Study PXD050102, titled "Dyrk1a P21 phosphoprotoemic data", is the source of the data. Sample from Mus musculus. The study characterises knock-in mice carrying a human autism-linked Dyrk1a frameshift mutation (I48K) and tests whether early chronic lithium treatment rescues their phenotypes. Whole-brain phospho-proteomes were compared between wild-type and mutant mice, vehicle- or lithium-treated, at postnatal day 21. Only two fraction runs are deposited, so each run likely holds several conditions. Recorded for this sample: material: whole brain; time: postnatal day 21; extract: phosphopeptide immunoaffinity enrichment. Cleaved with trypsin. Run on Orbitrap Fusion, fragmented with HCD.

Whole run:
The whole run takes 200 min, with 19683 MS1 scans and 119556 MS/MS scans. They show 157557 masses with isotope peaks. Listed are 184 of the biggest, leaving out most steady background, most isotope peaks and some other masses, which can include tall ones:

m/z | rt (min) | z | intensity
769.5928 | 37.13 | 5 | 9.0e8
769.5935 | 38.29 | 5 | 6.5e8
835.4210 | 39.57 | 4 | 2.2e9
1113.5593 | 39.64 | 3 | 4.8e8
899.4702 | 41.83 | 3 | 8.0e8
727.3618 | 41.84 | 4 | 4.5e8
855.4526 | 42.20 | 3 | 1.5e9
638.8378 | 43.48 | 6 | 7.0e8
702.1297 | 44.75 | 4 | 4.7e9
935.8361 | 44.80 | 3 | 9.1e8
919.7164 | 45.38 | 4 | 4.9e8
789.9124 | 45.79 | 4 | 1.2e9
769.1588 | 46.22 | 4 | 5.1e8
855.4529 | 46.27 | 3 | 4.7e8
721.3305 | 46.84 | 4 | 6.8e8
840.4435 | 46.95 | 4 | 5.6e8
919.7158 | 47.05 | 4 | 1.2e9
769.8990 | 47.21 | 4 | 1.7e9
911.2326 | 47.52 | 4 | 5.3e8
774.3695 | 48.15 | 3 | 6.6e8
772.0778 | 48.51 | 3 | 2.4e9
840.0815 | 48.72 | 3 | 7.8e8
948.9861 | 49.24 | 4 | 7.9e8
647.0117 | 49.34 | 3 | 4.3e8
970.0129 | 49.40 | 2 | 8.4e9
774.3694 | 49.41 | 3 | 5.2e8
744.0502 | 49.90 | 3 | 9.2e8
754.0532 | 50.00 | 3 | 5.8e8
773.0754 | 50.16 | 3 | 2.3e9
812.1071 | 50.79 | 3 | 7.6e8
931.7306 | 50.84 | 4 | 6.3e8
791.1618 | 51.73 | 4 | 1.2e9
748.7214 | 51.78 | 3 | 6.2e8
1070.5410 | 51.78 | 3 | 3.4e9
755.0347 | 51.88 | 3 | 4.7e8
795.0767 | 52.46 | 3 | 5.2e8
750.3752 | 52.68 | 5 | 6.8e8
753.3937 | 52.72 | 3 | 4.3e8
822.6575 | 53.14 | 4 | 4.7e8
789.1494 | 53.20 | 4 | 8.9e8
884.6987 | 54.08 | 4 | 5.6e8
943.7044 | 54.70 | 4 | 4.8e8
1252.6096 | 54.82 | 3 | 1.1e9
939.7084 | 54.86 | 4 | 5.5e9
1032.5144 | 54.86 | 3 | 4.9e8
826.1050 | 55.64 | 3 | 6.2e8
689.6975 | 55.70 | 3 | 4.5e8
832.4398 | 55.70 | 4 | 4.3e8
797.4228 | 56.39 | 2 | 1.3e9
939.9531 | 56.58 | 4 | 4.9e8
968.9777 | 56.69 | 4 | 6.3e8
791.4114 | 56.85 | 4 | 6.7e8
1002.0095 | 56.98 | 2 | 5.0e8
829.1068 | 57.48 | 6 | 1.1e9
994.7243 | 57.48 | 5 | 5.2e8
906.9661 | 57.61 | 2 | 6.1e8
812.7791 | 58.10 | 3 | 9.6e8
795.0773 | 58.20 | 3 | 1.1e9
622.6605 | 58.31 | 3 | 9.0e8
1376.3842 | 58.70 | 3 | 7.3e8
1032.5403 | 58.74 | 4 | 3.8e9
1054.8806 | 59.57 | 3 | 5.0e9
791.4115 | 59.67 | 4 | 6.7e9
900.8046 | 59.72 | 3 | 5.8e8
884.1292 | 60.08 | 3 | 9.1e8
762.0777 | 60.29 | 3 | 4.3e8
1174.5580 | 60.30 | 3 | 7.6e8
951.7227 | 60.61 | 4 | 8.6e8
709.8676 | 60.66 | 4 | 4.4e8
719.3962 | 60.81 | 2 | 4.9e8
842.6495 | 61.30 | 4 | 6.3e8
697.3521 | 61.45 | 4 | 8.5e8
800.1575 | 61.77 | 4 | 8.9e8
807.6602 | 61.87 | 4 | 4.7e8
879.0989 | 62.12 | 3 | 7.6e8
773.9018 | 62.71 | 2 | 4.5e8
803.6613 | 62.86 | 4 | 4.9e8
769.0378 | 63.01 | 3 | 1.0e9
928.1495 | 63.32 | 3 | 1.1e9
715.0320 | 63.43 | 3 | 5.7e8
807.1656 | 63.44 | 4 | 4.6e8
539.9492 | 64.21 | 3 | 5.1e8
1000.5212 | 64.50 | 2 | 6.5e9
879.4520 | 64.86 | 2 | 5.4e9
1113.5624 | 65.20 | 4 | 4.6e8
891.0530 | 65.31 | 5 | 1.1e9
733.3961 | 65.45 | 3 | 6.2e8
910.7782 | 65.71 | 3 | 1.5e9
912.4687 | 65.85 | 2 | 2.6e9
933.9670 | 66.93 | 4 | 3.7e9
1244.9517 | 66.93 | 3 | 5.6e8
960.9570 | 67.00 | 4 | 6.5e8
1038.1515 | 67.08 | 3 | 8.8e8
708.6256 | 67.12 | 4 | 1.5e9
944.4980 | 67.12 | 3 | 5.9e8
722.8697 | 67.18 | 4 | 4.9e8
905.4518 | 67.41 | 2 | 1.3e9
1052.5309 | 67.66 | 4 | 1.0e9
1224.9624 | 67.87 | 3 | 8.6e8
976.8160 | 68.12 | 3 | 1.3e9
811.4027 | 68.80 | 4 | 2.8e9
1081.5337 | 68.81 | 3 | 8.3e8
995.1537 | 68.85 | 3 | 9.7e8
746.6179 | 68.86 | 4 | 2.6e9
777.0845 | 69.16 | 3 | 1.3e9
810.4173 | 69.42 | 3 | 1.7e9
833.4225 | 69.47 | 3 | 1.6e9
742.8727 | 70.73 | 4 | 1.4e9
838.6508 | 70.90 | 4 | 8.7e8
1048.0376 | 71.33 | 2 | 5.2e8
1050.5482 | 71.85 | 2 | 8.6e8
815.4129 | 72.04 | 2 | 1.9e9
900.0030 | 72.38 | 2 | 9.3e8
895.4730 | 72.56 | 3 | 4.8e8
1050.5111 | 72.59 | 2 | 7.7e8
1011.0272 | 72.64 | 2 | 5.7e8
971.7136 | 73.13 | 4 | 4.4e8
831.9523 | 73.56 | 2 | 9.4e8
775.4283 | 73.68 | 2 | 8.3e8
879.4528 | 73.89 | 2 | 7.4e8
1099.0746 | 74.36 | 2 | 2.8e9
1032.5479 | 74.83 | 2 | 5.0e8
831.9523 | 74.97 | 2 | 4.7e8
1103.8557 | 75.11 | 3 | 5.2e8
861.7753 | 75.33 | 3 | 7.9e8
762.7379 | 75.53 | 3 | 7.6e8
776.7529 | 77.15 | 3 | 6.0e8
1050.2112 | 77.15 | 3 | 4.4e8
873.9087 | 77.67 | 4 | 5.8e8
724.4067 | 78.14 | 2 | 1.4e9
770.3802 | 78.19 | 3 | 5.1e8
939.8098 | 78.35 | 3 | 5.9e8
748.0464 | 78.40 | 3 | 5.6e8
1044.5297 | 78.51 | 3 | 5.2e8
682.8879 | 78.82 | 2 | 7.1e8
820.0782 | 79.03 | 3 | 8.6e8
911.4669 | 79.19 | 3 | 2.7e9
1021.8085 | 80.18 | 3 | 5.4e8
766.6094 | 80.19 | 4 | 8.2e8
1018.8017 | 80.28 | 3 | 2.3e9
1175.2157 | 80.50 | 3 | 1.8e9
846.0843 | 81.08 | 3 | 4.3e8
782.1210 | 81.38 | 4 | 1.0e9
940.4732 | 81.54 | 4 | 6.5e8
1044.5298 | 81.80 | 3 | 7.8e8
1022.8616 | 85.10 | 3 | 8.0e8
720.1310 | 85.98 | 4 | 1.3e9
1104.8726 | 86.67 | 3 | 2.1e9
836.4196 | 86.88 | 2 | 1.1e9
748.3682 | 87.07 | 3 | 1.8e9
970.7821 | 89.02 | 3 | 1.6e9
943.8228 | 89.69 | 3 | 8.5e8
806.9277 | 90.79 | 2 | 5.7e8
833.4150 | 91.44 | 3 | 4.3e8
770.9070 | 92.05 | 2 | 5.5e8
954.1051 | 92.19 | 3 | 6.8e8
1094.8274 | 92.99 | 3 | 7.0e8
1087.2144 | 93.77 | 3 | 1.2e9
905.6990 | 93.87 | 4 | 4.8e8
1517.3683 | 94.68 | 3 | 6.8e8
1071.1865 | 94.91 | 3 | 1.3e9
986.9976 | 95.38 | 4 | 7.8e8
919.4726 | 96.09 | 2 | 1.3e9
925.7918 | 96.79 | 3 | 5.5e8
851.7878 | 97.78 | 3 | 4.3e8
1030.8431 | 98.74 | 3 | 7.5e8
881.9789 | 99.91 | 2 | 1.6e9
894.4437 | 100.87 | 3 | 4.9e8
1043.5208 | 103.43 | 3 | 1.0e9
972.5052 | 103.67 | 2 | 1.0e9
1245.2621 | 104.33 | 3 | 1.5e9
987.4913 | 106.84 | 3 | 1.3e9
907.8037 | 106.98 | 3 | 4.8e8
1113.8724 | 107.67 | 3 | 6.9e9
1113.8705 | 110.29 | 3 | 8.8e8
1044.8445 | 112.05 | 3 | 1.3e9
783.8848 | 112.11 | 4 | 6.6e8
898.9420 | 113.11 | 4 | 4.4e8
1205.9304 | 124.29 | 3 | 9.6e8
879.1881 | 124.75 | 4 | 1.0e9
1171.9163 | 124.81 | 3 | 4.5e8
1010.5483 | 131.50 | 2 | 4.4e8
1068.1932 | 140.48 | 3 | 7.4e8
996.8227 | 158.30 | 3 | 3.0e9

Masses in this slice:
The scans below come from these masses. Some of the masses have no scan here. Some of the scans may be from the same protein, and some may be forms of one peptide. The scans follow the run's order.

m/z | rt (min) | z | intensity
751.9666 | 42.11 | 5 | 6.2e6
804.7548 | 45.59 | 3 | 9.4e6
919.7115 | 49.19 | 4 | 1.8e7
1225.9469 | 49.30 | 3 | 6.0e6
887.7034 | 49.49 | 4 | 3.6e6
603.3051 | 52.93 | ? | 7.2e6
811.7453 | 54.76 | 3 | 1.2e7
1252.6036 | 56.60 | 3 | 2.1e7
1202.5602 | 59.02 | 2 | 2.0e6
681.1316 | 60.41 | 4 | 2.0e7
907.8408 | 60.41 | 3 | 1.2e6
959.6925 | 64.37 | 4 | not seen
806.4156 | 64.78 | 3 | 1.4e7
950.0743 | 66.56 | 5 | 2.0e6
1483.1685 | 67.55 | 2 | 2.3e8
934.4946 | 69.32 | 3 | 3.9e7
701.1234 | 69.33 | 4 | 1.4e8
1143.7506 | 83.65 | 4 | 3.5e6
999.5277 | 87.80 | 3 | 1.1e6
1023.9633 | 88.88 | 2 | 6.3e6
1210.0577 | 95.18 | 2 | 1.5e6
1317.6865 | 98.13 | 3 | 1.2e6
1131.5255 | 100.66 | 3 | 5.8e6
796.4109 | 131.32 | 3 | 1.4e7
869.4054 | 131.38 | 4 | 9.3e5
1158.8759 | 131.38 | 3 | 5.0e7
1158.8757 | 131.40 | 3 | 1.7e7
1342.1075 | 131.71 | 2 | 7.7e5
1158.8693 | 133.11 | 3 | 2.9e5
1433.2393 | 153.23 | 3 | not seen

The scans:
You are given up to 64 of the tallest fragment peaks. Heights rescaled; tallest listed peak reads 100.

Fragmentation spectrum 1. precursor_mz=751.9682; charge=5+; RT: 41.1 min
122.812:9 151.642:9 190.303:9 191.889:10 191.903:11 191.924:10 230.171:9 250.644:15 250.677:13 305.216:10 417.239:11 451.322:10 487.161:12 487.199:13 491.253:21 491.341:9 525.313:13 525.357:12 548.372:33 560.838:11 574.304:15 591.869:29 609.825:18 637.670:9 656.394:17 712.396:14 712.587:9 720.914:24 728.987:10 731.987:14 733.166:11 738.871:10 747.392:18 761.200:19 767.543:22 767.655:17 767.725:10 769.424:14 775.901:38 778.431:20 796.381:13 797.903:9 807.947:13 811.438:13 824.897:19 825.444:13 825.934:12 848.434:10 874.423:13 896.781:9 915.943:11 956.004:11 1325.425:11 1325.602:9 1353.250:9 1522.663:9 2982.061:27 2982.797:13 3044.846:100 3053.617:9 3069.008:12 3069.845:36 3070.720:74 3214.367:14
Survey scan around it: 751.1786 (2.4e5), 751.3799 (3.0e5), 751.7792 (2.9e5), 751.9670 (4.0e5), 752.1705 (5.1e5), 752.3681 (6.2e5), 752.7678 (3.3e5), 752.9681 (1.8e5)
Matched peaks:
451.322	y_1+ +K(+304.21)
548.372	y_2+ +P
591.869	y_5++ +DSK(+304.21)
656.394	y_6++ +E
720.914	y_7++ +E
778.431	y_8++ +D
574.304	b_4++
609.825	b_5++ +A
738.871	b_7++ +EE
796.381	b_8++ +D
824.897	b_9++ +G
874.423	b_10++ +V
525.357	y_4-H2O++
712.396	y_7-NH3++
769.424	y_8-H2O++
956.004	y_12-H3PO4++
525.313	b_4-H3PO4++
560.838	b_5-H3PO4++
747.392	b_8-H3PO4++
775.901	b_9-H3PO4++
825.444	b_10-H3PO4++
915.943	b_11-H3PO4++
305.216	tag ion
Putative peptide: (+304.21)-QK(+304.21)S(+79.97)DAEEDGVT(+79.97)GSQDEEDSK(+304.21)PK(+304.21) (70%); else (+304.21)-QK(+304.21)S(+79.97)DAEEDGVTGS(+79.97)QDEEDSK(+304.21)PK(+304.21) (30%)

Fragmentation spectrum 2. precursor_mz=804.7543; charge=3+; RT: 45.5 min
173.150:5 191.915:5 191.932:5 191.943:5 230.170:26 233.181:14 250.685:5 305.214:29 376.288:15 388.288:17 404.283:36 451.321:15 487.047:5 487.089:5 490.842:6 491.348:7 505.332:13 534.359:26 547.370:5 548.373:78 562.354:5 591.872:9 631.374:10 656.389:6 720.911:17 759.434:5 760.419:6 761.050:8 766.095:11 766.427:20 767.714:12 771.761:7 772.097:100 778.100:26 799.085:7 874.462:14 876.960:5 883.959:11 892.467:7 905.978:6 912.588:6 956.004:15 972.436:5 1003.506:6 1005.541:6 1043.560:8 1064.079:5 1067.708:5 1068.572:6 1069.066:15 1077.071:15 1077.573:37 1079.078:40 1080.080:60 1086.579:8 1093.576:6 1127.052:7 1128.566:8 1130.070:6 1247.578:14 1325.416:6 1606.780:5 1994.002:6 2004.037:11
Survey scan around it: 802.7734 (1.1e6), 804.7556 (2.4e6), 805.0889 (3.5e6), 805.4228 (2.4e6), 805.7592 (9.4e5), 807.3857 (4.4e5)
Matched peaks:
451.321	y_1+ +K(+304.21)
548.373	y_2+ +P
490.842	y_3++ +K(+304.21)
1067.708	y_4+ +S
534.359	y_4++
591.872	y_5++ +D
656.389	y_6++ +E
720.911	y_7++ +E
404.283	b_1+ +(+304.21)-V
505.332	b_2+ +T
562.354	b_3+ +G
972.436	b_6+ +S(+79.97)QD
876.960	y_10-H3PO4++
956.004	y_12-H3PO4++
631.374	b_4-H3PO4+
759.434	b_5-H3PO4+
874.462	b_6-H3PO4+
1003.506	b_7-H3PO4+
1247.578	b_9-H3PO4+
883.959	b_11-H3PO4++
376.288	a_1+
772.097	parent-H3PO4+++
799.085	parent-NH3+++
305.214	tag ion
Putative peptide: (+304.21)-VTGS(+79.97)QDEEDSK(+304.21)PK(+304.21) (99%)

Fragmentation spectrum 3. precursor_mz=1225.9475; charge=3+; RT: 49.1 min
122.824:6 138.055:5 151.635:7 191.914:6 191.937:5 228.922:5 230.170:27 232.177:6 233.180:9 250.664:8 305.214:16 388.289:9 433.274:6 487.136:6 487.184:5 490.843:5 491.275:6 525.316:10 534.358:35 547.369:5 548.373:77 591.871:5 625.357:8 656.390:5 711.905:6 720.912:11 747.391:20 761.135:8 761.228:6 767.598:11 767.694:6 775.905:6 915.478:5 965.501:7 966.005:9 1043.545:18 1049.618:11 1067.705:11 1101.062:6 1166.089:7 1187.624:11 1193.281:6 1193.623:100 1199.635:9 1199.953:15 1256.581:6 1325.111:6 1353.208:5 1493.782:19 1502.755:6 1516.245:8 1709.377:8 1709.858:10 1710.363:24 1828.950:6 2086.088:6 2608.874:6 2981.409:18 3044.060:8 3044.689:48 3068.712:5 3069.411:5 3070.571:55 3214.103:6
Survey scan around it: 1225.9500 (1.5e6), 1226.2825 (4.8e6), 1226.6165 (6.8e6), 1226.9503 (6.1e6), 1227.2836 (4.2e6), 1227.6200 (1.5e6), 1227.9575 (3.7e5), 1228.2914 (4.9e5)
Relative to scan 2, the neutral mass is about 1263.58 Da heavier. Shared peaks include scan 2's y_2+, y_3++, y_4+, y_4++, y_5++, y_6++ and y_7++.
Matched peaks:
548.373	y_2+ +PK(+304.21)
490.843	y_3++ +K(+304.21)
1067.705	y_4+ +S
534.358	y_4++
591.871	y_5++ +D
656.390	y_6++ +E
720.912	y_7++ +E
433.274	b_1+ +(+304.21)-Q
711.905	y_7-H2O++
1049.618	b_4-H3PO4+
525.316	b_4-H3PO4++
625.357	b_6-H3PO4++
1493.782	b_8-H3PO4+
747.391	b_8-H3PO4++
775.905	b_9-H3PO4++
1193.281	parent-H3PO4+++
305.214	tag ion
Putative peptide: (+304.21)-QK(+304.21)S(+79.97)DAEEDGVTGSQDEEDSK(+304.21)PK(+304.21) (99%)

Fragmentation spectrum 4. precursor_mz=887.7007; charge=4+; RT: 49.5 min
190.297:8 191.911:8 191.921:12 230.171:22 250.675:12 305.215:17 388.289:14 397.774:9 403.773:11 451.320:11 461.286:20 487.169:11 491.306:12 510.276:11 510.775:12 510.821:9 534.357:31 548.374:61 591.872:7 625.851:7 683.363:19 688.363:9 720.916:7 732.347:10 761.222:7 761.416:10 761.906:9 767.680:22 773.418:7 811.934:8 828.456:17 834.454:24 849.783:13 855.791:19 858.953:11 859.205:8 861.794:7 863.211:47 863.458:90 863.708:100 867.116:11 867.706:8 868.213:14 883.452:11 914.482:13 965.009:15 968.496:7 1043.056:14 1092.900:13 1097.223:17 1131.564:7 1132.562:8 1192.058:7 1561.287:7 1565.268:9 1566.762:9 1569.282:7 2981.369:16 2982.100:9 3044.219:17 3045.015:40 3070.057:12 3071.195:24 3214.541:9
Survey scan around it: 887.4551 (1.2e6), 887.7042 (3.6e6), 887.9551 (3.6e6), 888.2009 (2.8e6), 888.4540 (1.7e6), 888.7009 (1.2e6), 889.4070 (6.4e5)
Against scan 3, the neutral mass is about 128.05 Da lighter. Recurring here: that scan's y_2+, y_4++, y_5++ and y_7++.
Matched peaks:
451.320	y_1+ +K(+304.21)
548.374	y_2+ +P
534.357	y_4++ +SK(+304.21)
591.872	y_5++ +D
720.916	y_7++ +EE
914.482	y_11++
965.009	y_12++ +T
1043.056	y_14++ +GV
510.276	b_3++ +(+304.21)-K(+304.21)S(+79.97)D
732.347	b_7++
403.773	b_2-H3PO4++
461.286	b_3-H3PO4++
625.851	b_6-H3PO4++
683.363	b_7-H3PO4++
811.934	b_10-H3PO4++
1192.058	b_17-H3PO4++
863.211	parent-H3PO4++++
883.452	parent-NH3++++
305.215	tag ion
510.775	b_3++ M+1
863.458	parent-H3PO4++++ M+1
863.708	parent-H3PO4++++ M+2
Putative peptide: (+304.21)-K(+304.21)S(+79.97)DAEEDGVTGSQDEEDSK(+304.21)PK(+304.21) (99%)

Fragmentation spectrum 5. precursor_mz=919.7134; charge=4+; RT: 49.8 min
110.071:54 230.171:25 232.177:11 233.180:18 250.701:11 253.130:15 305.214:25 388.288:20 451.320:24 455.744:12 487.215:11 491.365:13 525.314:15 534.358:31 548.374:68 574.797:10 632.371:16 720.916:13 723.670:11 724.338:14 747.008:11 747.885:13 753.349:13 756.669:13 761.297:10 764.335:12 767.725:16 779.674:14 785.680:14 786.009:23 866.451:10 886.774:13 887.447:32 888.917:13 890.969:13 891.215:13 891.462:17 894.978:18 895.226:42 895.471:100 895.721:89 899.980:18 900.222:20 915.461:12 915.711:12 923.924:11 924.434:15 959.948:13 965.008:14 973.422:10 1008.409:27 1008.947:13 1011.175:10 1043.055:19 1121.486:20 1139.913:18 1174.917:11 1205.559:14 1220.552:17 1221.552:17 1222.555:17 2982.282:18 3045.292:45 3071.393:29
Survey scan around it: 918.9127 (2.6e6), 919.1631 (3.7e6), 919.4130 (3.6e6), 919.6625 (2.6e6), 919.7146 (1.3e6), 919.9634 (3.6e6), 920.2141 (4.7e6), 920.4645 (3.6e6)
The same neutral mass as scan 3, in a different charge state. The peaks in common include that scan's y_2+, y_4++ and y_7++.
Matched peaks:
451.320	y_1+ +K(+304.21)
548.374	y_2+ +P
534.358	y_4++ +SK(+304.21)
720.916	y_7++ +EED
965.008	y_12++
1043.055	y_14++ +GV
525.314	b_4-H3PO4++
895.226	parent-H3PO4++++
915.461	parent-NH3++++
305.214	tag ion
895.471	parent-H3PO4++++ M+1
895.721	parent-H3PO4++++ M+2
915.711	parent-NH3++++ M+1
Putative peptide: (+304.21)-QK(+304.21)S(+79.97)DAEEDGVTGSQDEEDSK(+304.21)PK(+304.21) (90%)

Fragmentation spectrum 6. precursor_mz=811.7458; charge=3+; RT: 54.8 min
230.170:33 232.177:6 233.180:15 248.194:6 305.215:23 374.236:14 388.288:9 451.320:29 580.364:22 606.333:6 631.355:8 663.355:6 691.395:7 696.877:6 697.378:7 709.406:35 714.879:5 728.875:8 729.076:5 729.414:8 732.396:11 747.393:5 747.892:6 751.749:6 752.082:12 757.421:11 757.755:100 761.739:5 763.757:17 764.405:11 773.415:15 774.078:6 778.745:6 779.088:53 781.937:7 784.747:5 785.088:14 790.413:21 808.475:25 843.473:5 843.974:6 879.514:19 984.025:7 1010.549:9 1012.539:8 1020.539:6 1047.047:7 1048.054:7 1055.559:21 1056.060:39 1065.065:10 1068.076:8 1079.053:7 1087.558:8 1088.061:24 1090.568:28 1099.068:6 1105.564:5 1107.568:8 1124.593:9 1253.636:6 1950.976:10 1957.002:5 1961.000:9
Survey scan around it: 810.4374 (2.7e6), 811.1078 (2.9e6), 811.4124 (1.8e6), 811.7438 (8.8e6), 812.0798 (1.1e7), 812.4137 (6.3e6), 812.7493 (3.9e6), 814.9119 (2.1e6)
Matched peaks:
451.320	y_1+ +K(+304.21)
580.364	y_2+ +E
709.406	y_3+ +E
808.475	y_4+ +V
879.514	y_5+ +A
1010.549	y_6+ +M
1124.593	y_7+ +N
1253.636	y_8+ +E
843.473	y_9++ +K(+304.21)
691.395	y_3-H2O+
1107.568	y_7-NH3+
606.333	b_5-H3PO4++
663.355	b_6-H3PO4++
728.875	b_7-H3PO4++
779.088	parent-H3PO4+++
790.413	parent-CH4SO+++
305.215	tag ion
843.974	y_9++ M+1
Putative peptide: (+304.21)-S(+79.97)M(+15.99)EK(+304.21)ENMAVEEK(+304.21) (99%)

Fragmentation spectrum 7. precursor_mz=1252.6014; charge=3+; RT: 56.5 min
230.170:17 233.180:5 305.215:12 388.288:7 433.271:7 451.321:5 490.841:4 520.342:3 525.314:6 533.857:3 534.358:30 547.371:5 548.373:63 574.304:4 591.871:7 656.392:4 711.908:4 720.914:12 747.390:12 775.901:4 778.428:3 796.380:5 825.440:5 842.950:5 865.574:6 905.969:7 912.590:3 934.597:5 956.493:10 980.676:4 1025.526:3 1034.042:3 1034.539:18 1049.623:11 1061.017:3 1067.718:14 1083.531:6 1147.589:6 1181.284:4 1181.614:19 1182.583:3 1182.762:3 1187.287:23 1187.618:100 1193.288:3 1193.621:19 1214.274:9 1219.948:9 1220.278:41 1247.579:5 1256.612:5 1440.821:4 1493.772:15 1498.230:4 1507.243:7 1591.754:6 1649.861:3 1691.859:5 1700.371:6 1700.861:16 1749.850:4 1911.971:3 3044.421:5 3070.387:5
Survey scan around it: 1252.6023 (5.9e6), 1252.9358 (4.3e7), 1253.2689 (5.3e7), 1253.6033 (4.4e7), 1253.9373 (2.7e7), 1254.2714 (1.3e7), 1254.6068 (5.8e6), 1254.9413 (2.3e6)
Relative to scan 5, the neutral mass is about 79.96 Da heavier. Shared peaks include scan 5's y_1+, y_2+, y_4++ and y_7++.
Matched peaks:
451.321	y_1+ +K(+304.21)
548.373	y_2+ +P
980.676	y_3+ +K(+304.21)
490.841	y_3++
534.358	y_4++ +S
591.871	y_5++ +D
656.392	y_6++ +E
1440.821	y_7+ +E
720.914	y_7++
778.428	y_8++ +D
433.271	b_1+ +(+304.21)-Q
865.574	b_2+ +K(+304.21)
574.304	b_4++ +S(+79.97)D
1591.754	b_8+
796.380	b_8++
711.908	y_7-H2O++
1034.042	y_14-H3PO4++
934.597	b_3-H3PO4+
1049.623	b_4-H3PO4+
525.314	b_4-H3PO4++
1493.772	b_8-H3PO4+
747.390	b_8-H3PO4++
775.901	b_9-H3PO4++
1649.861	b_10-H3PO4+
825.440	b_10-H3PO4++
1219.948	parent-H3PO4+++
305.215	tag ion
Putative peptide: (+304.21)-QK(+304.21)S(+79.97)DAEEDGVTGS(+79.97)QDEEDSK(+304.21)PK(+304.21) (60%); else (+304.21)-QK(+304.21)S(+79.97)DAEEDGVT(+79.97)GSQDEEDSK(+304.21)PK(+304.21) (35%)

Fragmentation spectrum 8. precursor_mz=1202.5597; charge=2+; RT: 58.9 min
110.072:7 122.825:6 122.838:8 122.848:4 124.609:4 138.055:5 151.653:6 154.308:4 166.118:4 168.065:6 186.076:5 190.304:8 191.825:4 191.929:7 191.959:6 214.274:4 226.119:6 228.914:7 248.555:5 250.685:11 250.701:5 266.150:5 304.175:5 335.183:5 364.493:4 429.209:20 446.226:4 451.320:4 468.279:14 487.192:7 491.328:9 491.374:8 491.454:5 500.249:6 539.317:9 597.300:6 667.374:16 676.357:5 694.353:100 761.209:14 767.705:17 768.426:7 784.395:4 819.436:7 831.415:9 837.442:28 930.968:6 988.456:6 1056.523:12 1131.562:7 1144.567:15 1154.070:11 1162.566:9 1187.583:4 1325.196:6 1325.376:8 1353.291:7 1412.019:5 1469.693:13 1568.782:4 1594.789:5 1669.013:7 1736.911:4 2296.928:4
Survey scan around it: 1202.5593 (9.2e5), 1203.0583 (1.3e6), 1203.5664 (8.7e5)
Matched peaks:
429.209	y_4+
500.249	y_5+ +A
597.300	y_6+ +P
694.353	y_7+ +P
831.415	y_8+ +H
1056.523	y_10+ +PQ
1187.583	y_11+ +M
1469.693	y_14+ +PQG
468.279	b_1+ +(+304.21)-Y
539.317	b_2+ +A
667.374	b_3+ +Q
768.426	b_4+ +T
988.456	b_15++
837.442	b_5-H3PO4+
226.119	internal PQ
266.150	internal PPA
110.072	imm. H
Putative peptide: (+304.21)-YAQTS(+79.97)PQGMPQHPPAPQGQ (99%)

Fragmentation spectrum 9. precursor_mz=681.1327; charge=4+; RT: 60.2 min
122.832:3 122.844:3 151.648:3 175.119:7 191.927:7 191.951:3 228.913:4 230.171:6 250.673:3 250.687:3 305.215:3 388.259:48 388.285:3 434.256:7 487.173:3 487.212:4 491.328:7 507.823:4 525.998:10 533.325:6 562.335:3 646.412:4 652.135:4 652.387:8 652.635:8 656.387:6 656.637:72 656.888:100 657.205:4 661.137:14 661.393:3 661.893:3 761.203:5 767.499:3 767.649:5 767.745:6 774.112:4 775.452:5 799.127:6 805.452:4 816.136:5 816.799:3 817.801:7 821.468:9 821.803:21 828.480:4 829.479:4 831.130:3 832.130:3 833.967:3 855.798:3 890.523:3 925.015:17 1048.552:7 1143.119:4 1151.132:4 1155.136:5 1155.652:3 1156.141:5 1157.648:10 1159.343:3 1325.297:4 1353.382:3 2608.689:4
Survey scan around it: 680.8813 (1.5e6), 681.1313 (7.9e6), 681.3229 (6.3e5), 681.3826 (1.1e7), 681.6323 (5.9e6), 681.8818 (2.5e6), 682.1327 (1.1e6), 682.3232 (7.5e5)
Matched peaks:
175.119	y_1+ +R
388.259	y_4++ +PAK(+304.21)
434.256	b_1+ +(+304.21)-E
533.325	b_2+ +V
646.412	b_3+ +I
775.452	b_4+ +E
1048.552	b_7+ +ASD
805.452	b_9++ +K(+304.21)E
833.967	b_10++ +G
507.823	y_7-H3PO4++
828.480	b_5-H2O+
925.015	b_12-H3PO4++
656.637	parent-H3PO4++++
305.215	tag ion
656.888	parent-H3PO4++++ M+1
829.479	b_5-H2O+ M+1
Putative peptide: (+304.21)-EVIEASDK(+304.21)EGLS(+79.97)PAK(+304.21)R (99%)

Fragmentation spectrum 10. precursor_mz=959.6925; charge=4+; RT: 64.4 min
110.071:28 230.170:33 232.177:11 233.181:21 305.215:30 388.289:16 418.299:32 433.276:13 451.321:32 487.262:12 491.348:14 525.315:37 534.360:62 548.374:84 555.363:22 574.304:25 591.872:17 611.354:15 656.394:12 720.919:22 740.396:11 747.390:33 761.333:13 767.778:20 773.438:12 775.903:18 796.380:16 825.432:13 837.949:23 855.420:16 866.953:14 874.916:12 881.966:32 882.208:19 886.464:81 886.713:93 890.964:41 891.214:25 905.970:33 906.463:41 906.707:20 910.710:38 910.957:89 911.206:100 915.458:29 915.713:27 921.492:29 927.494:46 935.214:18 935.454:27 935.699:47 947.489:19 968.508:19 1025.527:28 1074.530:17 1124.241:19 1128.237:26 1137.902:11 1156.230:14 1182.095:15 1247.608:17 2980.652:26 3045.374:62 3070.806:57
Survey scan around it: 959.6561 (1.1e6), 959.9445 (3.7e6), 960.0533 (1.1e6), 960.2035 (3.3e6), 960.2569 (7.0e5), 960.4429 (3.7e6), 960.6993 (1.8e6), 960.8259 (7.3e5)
Against scan 5, the neutral mass is about 159.92 Da heavier. The peaks in common include scan 5's y_1+, y_2+, y_4++ and y_7++.
Matched peaks:
451.321	y_1+ +K(+304.21)
548.374	y_2+ +P
534.360	y_4++ +SK(+304.21)
591.872	y_5++ +D
656.394	y_6++ +E
720.919	y_7++ +E
433.276	b_1+ +(+304.21)-Q
574.304	b_4++ +K(+304.21)S(+79.97)D
796.380	b_8++
525.315	b_4-H3PO4++
747.390	b_8-H3PO4++
775.903	b_9-H3PO4++
825.432	b_10-H3PO4++
935.214	parent-H3PO4++++
305.215	tag ion
Putative peptide: (+304.21)-QK(+304.21)S(+79.97)DAEEDGVT(+79.97)GS(+79.97)QDEEDSK(+304.21)PK(+304.21) (98%)

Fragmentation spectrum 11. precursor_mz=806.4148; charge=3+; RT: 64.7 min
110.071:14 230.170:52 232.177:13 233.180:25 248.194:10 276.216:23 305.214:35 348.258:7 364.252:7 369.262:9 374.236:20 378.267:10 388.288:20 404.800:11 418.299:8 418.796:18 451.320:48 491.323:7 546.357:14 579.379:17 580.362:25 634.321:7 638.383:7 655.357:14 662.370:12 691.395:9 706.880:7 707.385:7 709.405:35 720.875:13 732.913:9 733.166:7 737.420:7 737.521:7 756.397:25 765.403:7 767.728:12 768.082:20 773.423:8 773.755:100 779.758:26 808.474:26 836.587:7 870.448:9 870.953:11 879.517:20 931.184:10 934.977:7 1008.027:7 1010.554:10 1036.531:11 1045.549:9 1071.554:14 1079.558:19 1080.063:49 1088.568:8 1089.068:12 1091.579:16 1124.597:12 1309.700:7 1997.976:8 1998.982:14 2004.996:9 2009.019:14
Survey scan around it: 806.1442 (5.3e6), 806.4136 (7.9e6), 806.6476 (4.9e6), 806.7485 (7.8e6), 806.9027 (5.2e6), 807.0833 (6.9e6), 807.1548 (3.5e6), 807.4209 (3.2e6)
Against scan 6, the neutral mass is about 15.99 Da lighter. Recurring here: scan 6's y_1+, y_2+, y_3+, y_4+, y_5+, y_6+ and y_7+.
Matched peaks:
451.320	y_1+ +K(+304.21)
580.362	y_2+ +E
709.405	y_3+ +E
808.474	y_4+ +V
879.517	y_5+ +A
1010.554	y_6+ +M
1124.597	y_7+ +N
691.395	y_3-H2O+
634.321	b_3-H3PO4+
1309.700	b_6-H3PO4+
655.357	b_6-H3PO4++
720.875	b_7-H3PO4++
756.397	b_8-H3PO4++
870.448	b_10-H3PO4++
934.977	b_11-H3PO4++
773.755	parent-H3PO4+++
305.214	tag ion
870.953	b_10-H3PO4++ M+1
Putative peptide: (+304.21)-S(+79.97)MEK(+304.21)ENMAVEEK(+304.21) (99%)

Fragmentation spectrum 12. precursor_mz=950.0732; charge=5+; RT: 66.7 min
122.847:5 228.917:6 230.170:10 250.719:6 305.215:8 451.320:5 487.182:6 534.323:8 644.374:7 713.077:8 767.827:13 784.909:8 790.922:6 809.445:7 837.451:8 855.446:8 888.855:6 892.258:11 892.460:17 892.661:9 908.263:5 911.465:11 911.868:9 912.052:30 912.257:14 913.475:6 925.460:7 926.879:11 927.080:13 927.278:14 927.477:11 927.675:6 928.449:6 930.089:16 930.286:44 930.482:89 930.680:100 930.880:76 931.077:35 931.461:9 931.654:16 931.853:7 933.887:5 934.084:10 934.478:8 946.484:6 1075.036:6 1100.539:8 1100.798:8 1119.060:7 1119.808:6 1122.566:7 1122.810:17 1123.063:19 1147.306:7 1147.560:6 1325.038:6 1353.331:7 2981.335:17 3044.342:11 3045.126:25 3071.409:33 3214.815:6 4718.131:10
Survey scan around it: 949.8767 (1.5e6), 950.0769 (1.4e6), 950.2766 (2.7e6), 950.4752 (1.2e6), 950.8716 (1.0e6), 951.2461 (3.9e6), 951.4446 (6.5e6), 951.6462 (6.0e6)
Matched peaks:
644.374	y_5+
809.445	y_11++
534.323	b_4++
784.909	b_9++
913.475	b_12++ +VTG
930.286	parent-H3PO4^5
305.215	tag ion
930.482	parent-H3PO4^5 M+1
930.680	parent-H3PO4^5 M+2
930.880	parent-H3PO4^5 M+3
Putative peptide: (+304.21)-QK(+304.21)SDAEEDGVTGSQDEEDS(+79.97)K(+304.21)PK(+304.21)AEEDEILNR with an M+1 precursor (25%); else (+304.21)-QK(+304.21)SDAEEDGVTGS(+79.97)QDEEDSK(+304.21)PK(+304.21)AEEDEILNR with an M+1 precursor (25%)

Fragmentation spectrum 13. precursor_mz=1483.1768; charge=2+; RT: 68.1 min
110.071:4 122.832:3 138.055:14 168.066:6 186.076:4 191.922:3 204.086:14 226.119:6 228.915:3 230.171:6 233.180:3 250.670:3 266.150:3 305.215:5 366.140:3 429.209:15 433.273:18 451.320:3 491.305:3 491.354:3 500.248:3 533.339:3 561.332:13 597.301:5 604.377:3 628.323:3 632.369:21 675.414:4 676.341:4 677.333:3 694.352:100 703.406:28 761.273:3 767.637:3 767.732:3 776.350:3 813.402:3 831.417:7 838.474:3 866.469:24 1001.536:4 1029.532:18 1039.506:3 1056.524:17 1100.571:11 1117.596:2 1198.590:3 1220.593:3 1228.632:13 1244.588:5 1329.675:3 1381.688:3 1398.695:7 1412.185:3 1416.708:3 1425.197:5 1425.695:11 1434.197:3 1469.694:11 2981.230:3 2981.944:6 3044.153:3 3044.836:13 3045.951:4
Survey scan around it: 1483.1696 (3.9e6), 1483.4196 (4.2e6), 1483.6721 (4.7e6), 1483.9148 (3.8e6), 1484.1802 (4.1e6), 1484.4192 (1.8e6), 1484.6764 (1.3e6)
Compared with scan 8, the neutral mass is about 561.23 Da heavier. The peaks in common include that scan's y_4+, y_5+, y_6+, y_7+, y_8+, y_10+ and y_14+. Shifted by that mass: scan 8's b_1+ to 1029.532 (b_6+ here), b_2+ to 1100.571 (b_7+ here), b_3+ to 1228.632 (b_8+ here), b_4+ to 1329.675 (b_9+ here).
Matched peaks:
429.209	y_4+
500.248	y_5+ +A
597.301	y_6+ +P
694.352	y_7+ +P
831.417	y_8+ +H
1056.524	y_10+ +PQ
1244.588	y_12+ +GM
1469.694	y_14+ +PQ
433.273	b_1+ +(+304.21)-Q
561.332	b_2+ +Q
632.369	b_3+ +A
703.406	b_4+ +A
866.469	b_5+ +Y
1029.532	b_6+ +Y
1100.571	b_7+ +A
1228.632	b_8+ +Q
1329.675	b_9+ +T
677.333	y_7-NH3+
1039.506	y_10-NH3+
1398.695	b_10-H3PO4+
533.339	a_2+
604.377	a_3+
675.414	a_4+
838.474	a_5+
1001.536	a_6+
1434.197	parent-H3PO4++
226.119	internal PQ
266.150	internal PPA
628.323	internal PQHPPA
110.071	imm. H
305.215	tag ion
Putative peptide: (+304.21)-QQAAYYAQTS(+79.97)PQGMPQHPPAPQGQ (99%)

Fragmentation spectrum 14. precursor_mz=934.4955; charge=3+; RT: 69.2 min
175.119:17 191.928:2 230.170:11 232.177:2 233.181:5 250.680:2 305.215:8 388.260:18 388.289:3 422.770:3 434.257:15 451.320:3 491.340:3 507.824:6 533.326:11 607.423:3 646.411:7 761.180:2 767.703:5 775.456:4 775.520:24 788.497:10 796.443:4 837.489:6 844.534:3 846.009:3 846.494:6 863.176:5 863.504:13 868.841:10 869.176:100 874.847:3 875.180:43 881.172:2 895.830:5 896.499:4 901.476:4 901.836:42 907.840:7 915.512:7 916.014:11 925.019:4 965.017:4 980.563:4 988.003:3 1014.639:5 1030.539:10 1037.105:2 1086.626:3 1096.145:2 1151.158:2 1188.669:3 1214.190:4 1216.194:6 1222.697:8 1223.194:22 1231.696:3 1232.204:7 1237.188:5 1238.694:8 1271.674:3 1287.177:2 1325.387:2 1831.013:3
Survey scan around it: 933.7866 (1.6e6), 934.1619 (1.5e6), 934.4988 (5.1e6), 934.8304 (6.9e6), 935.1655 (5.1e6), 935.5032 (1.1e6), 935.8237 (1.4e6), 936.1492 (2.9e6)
Against scan 9, this peptide measures about 79.96 Da heavier. Recurring here: scan 9's b_1+, b_2+, b_3+, b_4+, y_1+ and y_4++.
Matched peaks:
175.119	y_1+ +R
607.423	y_2+ +K(+304.21)
775.520	y_4+ +PA
388.260	y_4++
837.489	y_9++
434.257	b_1+ +(+304.21)-E
533.326	b_2+ +V
646.411	b_3+ +I
775.456	b_4+ +E
846.494	b_5+ +A
844.534	y_5-H3PO4+
422.770	y_5-H3PO4++
1014.639	y_7-H3PO4+
507.824	y_7-H3PO4++
788.497	y_9-H3PO4++
846.009	y_10-H3PO4++
965.017	y_12-H3PO4++
915.512	b_6-H3PO4+
1030.539	b_7-H3PO4+
796.443	b_9-H3PO4++
901.836	parent-H3PO4+++
305.215	tag ion
Putative peptide: (+304.21)-EVIEAS(+79.97)DK(+304.21)EGLS(+79.97)PAK(+304.21)R (99%)

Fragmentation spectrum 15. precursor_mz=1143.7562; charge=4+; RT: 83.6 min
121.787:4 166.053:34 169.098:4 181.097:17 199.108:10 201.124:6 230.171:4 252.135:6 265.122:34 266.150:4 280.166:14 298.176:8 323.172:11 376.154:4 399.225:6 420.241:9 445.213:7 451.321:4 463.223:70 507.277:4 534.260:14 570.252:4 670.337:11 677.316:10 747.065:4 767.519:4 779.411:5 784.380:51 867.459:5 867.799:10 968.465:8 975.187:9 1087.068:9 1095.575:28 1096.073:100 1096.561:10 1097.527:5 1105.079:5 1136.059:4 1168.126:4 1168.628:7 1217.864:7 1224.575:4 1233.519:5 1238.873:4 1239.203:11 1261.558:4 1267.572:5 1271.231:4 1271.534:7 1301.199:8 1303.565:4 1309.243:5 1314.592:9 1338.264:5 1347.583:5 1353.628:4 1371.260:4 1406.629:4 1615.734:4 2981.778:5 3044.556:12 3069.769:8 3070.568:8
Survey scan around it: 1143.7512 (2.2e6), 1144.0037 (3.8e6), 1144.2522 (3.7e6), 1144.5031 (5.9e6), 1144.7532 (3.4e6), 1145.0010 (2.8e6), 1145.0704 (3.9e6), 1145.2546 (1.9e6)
Matched peaks: none made
Putative peptide: no reliable match

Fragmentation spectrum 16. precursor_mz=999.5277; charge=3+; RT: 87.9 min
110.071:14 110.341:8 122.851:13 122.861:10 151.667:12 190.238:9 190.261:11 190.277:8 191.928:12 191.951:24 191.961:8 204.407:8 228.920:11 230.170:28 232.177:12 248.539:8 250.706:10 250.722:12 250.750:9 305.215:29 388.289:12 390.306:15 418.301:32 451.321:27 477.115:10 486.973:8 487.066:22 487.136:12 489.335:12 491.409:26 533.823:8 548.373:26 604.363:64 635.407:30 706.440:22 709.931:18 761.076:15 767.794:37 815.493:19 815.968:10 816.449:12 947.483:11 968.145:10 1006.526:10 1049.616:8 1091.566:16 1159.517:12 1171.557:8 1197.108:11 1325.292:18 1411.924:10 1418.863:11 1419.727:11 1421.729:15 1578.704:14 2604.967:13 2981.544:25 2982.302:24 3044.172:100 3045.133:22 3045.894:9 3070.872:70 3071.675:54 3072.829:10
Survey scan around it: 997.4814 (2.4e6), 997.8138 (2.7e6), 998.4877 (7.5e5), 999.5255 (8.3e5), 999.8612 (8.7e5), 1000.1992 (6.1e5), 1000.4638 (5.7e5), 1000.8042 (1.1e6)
Matched peaks:
451.321	y_1+ +K(+304.21)
635.407	y_3+ +PS
706.440	y_4+ +A
1578.704	y_11+
1197.108	y_16++
418.301	b_1+ +(+304.21)-I
489.335	b_2+ +A
604.363	b_3+ +D
816.449	b_5+ +PD
1418.863	b_8+ +AVK(+304.21)
709.931	b_8++
815.968	b_10++ +PD
390.306	a_1+
815.493	internal PDAVK(+304.21)
305.215	tag ion
Putative peptide: (+304.21)-IADPDAVK(+304.21)PDDWDEDAPSK(+304.21) (98%)

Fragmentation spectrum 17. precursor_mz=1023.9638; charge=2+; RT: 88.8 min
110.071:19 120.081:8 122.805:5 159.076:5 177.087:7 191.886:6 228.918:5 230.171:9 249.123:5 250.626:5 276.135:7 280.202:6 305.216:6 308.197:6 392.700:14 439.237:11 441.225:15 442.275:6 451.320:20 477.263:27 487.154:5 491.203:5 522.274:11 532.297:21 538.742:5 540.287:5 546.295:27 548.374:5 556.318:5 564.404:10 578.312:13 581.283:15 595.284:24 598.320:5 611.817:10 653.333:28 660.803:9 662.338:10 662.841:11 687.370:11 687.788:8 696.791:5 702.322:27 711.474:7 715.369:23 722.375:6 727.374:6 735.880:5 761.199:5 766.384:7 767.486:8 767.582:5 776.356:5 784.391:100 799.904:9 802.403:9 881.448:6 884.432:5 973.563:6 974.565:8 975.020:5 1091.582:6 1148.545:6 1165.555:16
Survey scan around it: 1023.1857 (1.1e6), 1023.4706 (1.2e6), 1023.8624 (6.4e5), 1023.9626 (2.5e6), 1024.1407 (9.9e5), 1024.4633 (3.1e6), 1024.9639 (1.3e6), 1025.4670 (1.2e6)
Matched peaks:
177.087	y_2+ +SA
1165.555	y_11+
477.263	b_2+ +(+304.21)-GD
578.312	b_3+ +T
715.369	b_4+ +H
595.284	b_8++
660.803	b_9++ +M
159.076	y_2-H2O+
784.391	b_5-H3PO4+
881.448	b_6-H3PO4+
1091.582	b_8-H3PO4+
546.295	b_8-H3PO4++
611.817	b_9-H3PO4++
662.338	b_10-H3PO4++
702.322	b_10-H2O++
799.904	b_12-H3PO4++
687.370	a_4+
249.123	internal TF
276.135	internal FQ
308.197	internal PPL
439.237	internal PPLM
540.287	internal PPLMT
110.071	imm. H
120.081	imm. F
305.216	tag ion
662.841	b_10-H3PO4++ M+1
Putative peptide: (+304.21)-GDTHS(+79.97)PPLMTFQSSSA (99%)

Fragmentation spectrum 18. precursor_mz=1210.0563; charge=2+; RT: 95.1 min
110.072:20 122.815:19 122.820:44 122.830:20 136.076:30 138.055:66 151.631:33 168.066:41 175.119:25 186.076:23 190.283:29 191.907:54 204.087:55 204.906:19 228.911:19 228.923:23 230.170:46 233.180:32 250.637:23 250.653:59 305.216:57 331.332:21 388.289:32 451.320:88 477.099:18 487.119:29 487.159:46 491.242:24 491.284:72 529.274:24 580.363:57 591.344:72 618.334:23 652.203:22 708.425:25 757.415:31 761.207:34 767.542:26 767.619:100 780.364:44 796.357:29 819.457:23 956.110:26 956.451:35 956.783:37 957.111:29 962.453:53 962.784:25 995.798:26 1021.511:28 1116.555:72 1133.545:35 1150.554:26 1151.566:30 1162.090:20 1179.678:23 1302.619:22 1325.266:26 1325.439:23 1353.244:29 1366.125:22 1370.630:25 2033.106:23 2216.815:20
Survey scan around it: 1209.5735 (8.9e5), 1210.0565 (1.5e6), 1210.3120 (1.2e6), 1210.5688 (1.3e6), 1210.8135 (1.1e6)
Matched peaks: none made
Putative peptide: unassigned

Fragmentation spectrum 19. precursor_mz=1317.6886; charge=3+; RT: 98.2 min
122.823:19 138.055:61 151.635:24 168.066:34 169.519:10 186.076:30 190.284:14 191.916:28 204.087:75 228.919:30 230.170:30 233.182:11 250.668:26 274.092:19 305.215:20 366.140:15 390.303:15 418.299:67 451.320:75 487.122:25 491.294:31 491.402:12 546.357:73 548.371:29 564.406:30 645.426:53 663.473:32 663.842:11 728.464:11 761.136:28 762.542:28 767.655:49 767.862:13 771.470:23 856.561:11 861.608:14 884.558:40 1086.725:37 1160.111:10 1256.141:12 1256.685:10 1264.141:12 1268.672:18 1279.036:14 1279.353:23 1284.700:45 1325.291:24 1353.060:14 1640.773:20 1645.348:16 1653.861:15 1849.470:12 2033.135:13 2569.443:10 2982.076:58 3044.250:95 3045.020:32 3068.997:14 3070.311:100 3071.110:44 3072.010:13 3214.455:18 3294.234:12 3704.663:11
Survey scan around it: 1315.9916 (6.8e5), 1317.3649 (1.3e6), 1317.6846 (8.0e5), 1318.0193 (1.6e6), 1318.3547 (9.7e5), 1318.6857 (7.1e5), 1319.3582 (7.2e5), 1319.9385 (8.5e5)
Matched peaks:
451.320	y_1+ +K(+304.21)
564.406	y_2+ +L
663.473	y_3+ +V
762.542	y_4+ +V
861.608	y_5+ +V
1086.725	y_7+ +PQ
418.299	b_1+ +(+304.21)-I
546.357	b_2+ +Q
771.470	b_4+ +PQ
884.558	b_5+ +L
1256.685	y_17-H3PO4++
1653.861	y_24-H3PO4++
390.303	a_1+
856.561	a_5+
1284.700	parent-H3PO4+++
305.215	tag ion
Putative peptide: (+304.21)-IQPQLPDEDGNHS(+79.97)DK(+304.21)EDEQPQVVVLK(+304.21) with an M+1 precursor (90%)

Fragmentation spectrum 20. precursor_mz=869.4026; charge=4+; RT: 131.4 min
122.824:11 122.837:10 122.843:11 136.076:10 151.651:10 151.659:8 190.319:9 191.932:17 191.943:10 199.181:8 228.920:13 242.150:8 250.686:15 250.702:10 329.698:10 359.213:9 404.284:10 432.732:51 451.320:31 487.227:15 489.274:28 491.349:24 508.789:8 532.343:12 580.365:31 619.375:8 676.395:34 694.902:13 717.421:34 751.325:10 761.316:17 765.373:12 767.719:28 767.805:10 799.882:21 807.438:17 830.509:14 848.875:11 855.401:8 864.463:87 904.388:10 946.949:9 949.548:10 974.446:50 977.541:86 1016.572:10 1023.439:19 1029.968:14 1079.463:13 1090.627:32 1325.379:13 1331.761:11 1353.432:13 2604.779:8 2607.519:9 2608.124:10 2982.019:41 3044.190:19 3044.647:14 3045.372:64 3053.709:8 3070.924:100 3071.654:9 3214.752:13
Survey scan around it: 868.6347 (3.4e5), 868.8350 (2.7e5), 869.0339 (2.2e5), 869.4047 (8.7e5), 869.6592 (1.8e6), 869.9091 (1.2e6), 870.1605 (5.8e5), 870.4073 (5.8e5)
Matched peaks:
451.320	y_1+ +K(+304.21)
580.365	y_2+ +E
717.421	y_3+ +H
359.213	y_3++
830.509	y_4+ +I
1016.572	y_6+ +GE
508.789	y_6++
404.284	b_1+ +(+304.21)-V
532.343	b_2+ +Q
619.375	b_3+ +S
676.395	b_4+ +G
807.438	b_5+ +M
864.463	b_6+ +G
977.541	b_7+ +L
1090.627	b_8+ +I
1331.761	b_10+ +LQ
765.373	y_11-H3PO4++
848.875	y_12-H3PO4++
1023.439	y_15-H3PO4++
949.548	a_7+
136.076	imm. Y
Putative peptide: (+304.21)-VQSGMGLILQGYES(+79.97)GS(+79.97)EEEGEIHEK(+304.21) (95%)

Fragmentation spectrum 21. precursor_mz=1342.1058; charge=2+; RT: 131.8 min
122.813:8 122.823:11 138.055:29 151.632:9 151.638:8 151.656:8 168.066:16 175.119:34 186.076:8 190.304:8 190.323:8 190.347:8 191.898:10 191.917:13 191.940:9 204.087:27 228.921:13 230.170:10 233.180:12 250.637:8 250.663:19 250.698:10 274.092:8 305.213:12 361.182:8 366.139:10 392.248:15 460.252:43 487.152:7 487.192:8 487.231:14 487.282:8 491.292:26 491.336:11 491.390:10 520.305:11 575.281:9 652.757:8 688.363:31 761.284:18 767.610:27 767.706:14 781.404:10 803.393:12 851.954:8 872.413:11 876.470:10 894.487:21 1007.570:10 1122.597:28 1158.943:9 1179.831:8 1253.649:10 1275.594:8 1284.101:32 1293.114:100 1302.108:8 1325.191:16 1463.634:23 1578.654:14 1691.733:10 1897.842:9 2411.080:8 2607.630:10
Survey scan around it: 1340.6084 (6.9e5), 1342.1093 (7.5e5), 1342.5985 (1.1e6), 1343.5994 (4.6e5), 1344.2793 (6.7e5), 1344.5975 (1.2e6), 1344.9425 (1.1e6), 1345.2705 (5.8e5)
Matched peaks:
175.119	y_1+ +R
361.182	y_3+ +AD
460.252	y_4+ +V
575.281	y_5+ +D
688.363	y_6+ +L
803.393	y_7+ +D
392.248	b_1+ +(+304.21)-S
520.305	b_2+ +Q
781.404	b_5+ +SSS
894.487	b_6+ +L
1007.570	b_7+ +L
1122.597	b_8+ +D
1253.649	b_9+ +M
872.413	y_8-H3PO4+
1463.634	y_14-H3PO4+
1578.654	y_15-H3PO4+
1691.733	y_16-H3PO4+
876.470	b_6-H2O+
1293.114	parent-H3PO4++
305.213	tag ion
Putative peptide: (+304.21)-SQSSSLLDMGNMSAS(+79.97)DLDVADR (95%); else (+304.21)-SQSSSLLDMGNMS(+79.97)ASDLDVADR (5%)

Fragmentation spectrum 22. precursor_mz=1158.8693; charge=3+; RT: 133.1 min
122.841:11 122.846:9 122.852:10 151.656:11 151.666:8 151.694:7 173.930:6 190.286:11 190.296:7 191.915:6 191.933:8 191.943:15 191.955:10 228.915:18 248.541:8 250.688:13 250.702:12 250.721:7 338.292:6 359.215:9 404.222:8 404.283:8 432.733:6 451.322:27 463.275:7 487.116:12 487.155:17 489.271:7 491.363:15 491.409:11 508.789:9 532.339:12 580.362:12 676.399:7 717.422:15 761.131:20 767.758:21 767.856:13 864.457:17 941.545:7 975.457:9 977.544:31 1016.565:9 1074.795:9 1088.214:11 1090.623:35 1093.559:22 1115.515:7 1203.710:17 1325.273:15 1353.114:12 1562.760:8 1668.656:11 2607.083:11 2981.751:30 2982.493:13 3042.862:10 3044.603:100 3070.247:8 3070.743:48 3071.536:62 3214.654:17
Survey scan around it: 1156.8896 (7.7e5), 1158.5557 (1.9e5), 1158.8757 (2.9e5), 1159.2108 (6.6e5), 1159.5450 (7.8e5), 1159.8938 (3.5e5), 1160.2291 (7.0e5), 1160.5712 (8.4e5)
Matched peaks:
451.322	y_1+ +K(+304.21)
580.362	y_2+ +E
717.422	y_3+ +H
359.215	y_3++
1016.565	y_6+ +GEI
508.789	y_6++
404.283	b_1+ +(+304.21)-V
532.339	b_2+ +Q
676.399	b_4+ +SG
864.457	b_6+ +MG
977.544	b_7+ +L
1090.623	b_8+ +I
1203.710	b_9+ +L
941.545	y_5-H2O+
Putative peptide: (+304.21)-VQSGMGLILQGYES(+79.97)GS(+79.97)EEEGEIHEK(+304.21) (45%); else (+304.21)-VQSGMGLILQGY(+79.97)ES(+79.97)GSEEEGEIHEK(+304.21) (25%); else (+304.21)-VQSGMGLILQGY(+79.97)ESGS(+79.97)EEEGEIHEK(+304.21) (20%)

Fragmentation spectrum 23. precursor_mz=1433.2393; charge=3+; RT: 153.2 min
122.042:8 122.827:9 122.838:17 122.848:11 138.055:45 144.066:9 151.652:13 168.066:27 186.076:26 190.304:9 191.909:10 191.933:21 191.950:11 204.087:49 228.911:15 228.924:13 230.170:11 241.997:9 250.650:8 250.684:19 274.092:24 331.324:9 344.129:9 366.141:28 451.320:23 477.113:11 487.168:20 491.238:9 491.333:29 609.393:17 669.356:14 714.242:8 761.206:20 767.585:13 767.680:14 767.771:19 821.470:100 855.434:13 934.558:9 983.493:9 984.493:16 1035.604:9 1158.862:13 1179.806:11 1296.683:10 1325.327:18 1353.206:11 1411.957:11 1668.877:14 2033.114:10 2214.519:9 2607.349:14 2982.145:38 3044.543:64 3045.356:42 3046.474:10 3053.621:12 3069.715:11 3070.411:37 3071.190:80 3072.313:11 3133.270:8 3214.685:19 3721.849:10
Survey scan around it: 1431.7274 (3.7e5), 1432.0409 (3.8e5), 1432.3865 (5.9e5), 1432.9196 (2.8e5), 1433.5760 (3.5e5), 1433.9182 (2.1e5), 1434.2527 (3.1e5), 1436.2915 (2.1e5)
Matched peaks:
451.320	y_1+ +K(+304.21)
609.393	y_3+ +GT
821.470	y_5+ +PD
934.558	y_6+ +L
1035.604	y_7+ +T
669.356	b_3+ +(+304.21)-NSY
855.434	b_4+ +W
983.493	b_5+ +Q
984.493	b_5+ M+1
Putative peptide: (+304.21)-NSYWQC(+57.02)S(+79.97)EC(+57.02)DQAGS(+79.97)SDMEAEMAMETLPDGTK(+304.21) with an M+1 precursor (40%); else (+304.21)-NSYWQC(+57.02)S(+79.97)EC(+57.02)DQAGSS(+79.97)DMEAEMAMETLPDGTK(+304.21) with an M+1 precursor (40%); else (+304.21)-NSYWQC(+57.02)SEC(+57.02)DQAGS(+79.97)S(+79.97)DMEAEMAMETLPDGTK(+304.21) with an M+1 precursor (10%)

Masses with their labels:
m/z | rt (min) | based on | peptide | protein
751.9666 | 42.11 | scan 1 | (+304.21)-QK(+304.21)S(+79.97)DAEEDGVT(+79.97)GSQDEEDSK(+304.21)PK(+304.21) (site uncertain) | Canx
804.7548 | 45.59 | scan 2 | (+304.21)-VTGS(+79.97)QDEEDSK(+304.21)PK(+304.21) | Canx
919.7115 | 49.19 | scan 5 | (+304.21)-QK(+304.21)S(+79.97)DAEEDGVTGSQDEEDSK(+304.21)PK(+304.21) | Canx
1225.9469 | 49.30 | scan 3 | (+304.21)-QK(+304.21)S(+79.97)DAEEDGVTGSQDEEDSK(+304.21)PK(+304.21) | Canx
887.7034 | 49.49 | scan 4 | (+304.21)-K(+304.21)S(+79.97)DAEEDGVTGSQDEEDSK(+304.21)PK(+304.21) | Canx
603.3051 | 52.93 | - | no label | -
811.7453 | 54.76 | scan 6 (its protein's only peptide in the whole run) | (+304.21)-S(+79.97)M(+15.99)EK(+304.21)ENMAVEEK(+304.21) | Ccdc9 (rests on one peptide)
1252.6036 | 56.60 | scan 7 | (+304.21)-QK(+304.21)S(+79.97)DAEEDGVTGS(+79.97)QDEEDSK(+304.21)PK(+304.21) (site uncertain) | Canx
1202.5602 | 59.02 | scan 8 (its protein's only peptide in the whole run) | (+304.21)-YAQTS(+79.97)PQGMPQHPPAPQGQ | Fubp1 (rests on one peptide)
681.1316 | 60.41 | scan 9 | (+304.21)-EVIEASDK(+304.21)EGLS(+79.97)PAK(+304.21)R | Prp4k
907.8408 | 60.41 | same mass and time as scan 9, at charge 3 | (+304.21)-EVIEASDK(+304.21)EGLS(+79.97)PAK(+304.21)R | Prp4k
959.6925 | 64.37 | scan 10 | (+304.21)-QK(+304.21)S(+79.97)DAEEDGVT(+79.97)GS(+79.97)QDEEDSK(+304.21)PK(+304.21) | Canx
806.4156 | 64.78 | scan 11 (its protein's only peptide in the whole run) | (+304.21)-S(+79.97)MEK(+304.21)ENMAVEEK(+304.21) | Ccdc9 (rests on one peptide)
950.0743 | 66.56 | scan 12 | (+304.21)-QK(+304.21)SDAEEDGVTGSQDEEDS(+79.97)K(+304.21)PK(+304.21)AEEDEILNR with an M+1 precursor (only a guess) | Canx, if the peptide is right
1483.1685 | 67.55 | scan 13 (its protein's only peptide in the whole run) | (+304.21)-QQAAYYAQTS(+79.97)PQGMPQHPPAPQGQ | Fubp1 (rests on one peptide)
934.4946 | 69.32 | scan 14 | (+304.21)-EVIEAS(+79.97)DK(+304.21)EGLS(+79.97)PAK(+304.21)R | Prp4k
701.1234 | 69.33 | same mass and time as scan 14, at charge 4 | (+304.21)-EVIEAS(+79.97)DK(+304.21)EGLS(+79.97)PAK(+304.21)R | Prp4k
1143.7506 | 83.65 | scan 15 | no label | -
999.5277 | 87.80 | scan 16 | (+304.21)-IADPDAVK(+304.21)PDDWDEDAPSK(+304.21) | Canx
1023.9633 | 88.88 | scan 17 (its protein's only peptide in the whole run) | (+304.21)-GDTHS(+79.97)PPLMTFQSSSA | Shisal1 (rests on one peptide)
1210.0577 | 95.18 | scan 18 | no label | -
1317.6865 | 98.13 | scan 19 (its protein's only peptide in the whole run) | (+304.21)-IQPQLPDEDGNHS(+79.97)DK(+304.21)EDEQPQVVVLK(+304.21) with an M+1 precursor | Uncharacterized protein KIAA1143 homolog (Q8K039) (rests on one peptide)
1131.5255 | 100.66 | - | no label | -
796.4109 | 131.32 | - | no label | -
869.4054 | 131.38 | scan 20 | (+304.21)-VQSGMGLILQGYES(+79.97)GS(+79.97)EEEGEIHEK(+304.21) | Prp4k
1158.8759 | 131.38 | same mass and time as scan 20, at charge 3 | (+304.21)-VQSGMGLILQGYES(+79.97)GS(+79.97)EEEGEIHEK(+304.21) | Prp4k
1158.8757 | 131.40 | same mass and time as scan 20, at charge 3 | (+304.21)-VQSGMGLILQGYES(+79.97)GS(+79.97)EEEGEIHEK(+304.21) | Prp4k
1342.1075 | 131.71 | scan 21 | (+304.21)-SQSSSLLDMGNMSAS(+79.97)DLDVADR (site uncertain) | Exoc1
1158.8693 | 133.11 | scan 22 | (+304.21)-VQSGMGLILQGYES(+79.97)GS(+79.97)EEEGEIHEK(+304.21) (site uncertain) | Prp4k
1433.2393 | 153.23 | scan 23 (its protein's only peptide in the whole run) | (+304.21)-NSYWQC(+57.02)S(+79.97)EC(+57.02)DQAGS(+79.97)SDMEAEMAMETLPDGTK(+304.21) with an M+1 precursor (site uncertain) | Phf14 (rests on one peptide)

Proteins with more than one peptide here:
- Scans 1, 2, 3, 4, 5, 7, 10 and 16: 4 peptides of Calnexin (Canx, P35564). These scans cover residues 294-312 and 551-572 of its 591 residues. Scan 12 may belong here too.
- Scans 8 and 13: 2 peptides of Far upstream element-binding protein 1 (Fubp1, A0A0G2JGW9). These scans cover residues 620-643 of its 643 residues.
- Scans 9, 14, 20 and 22: 2 peptides of Serine/threonine-protein kinase PRP4 homolog (Prp4k, Q61136). These scans cover residues 83-98 and 130-154 of its 1007 residues.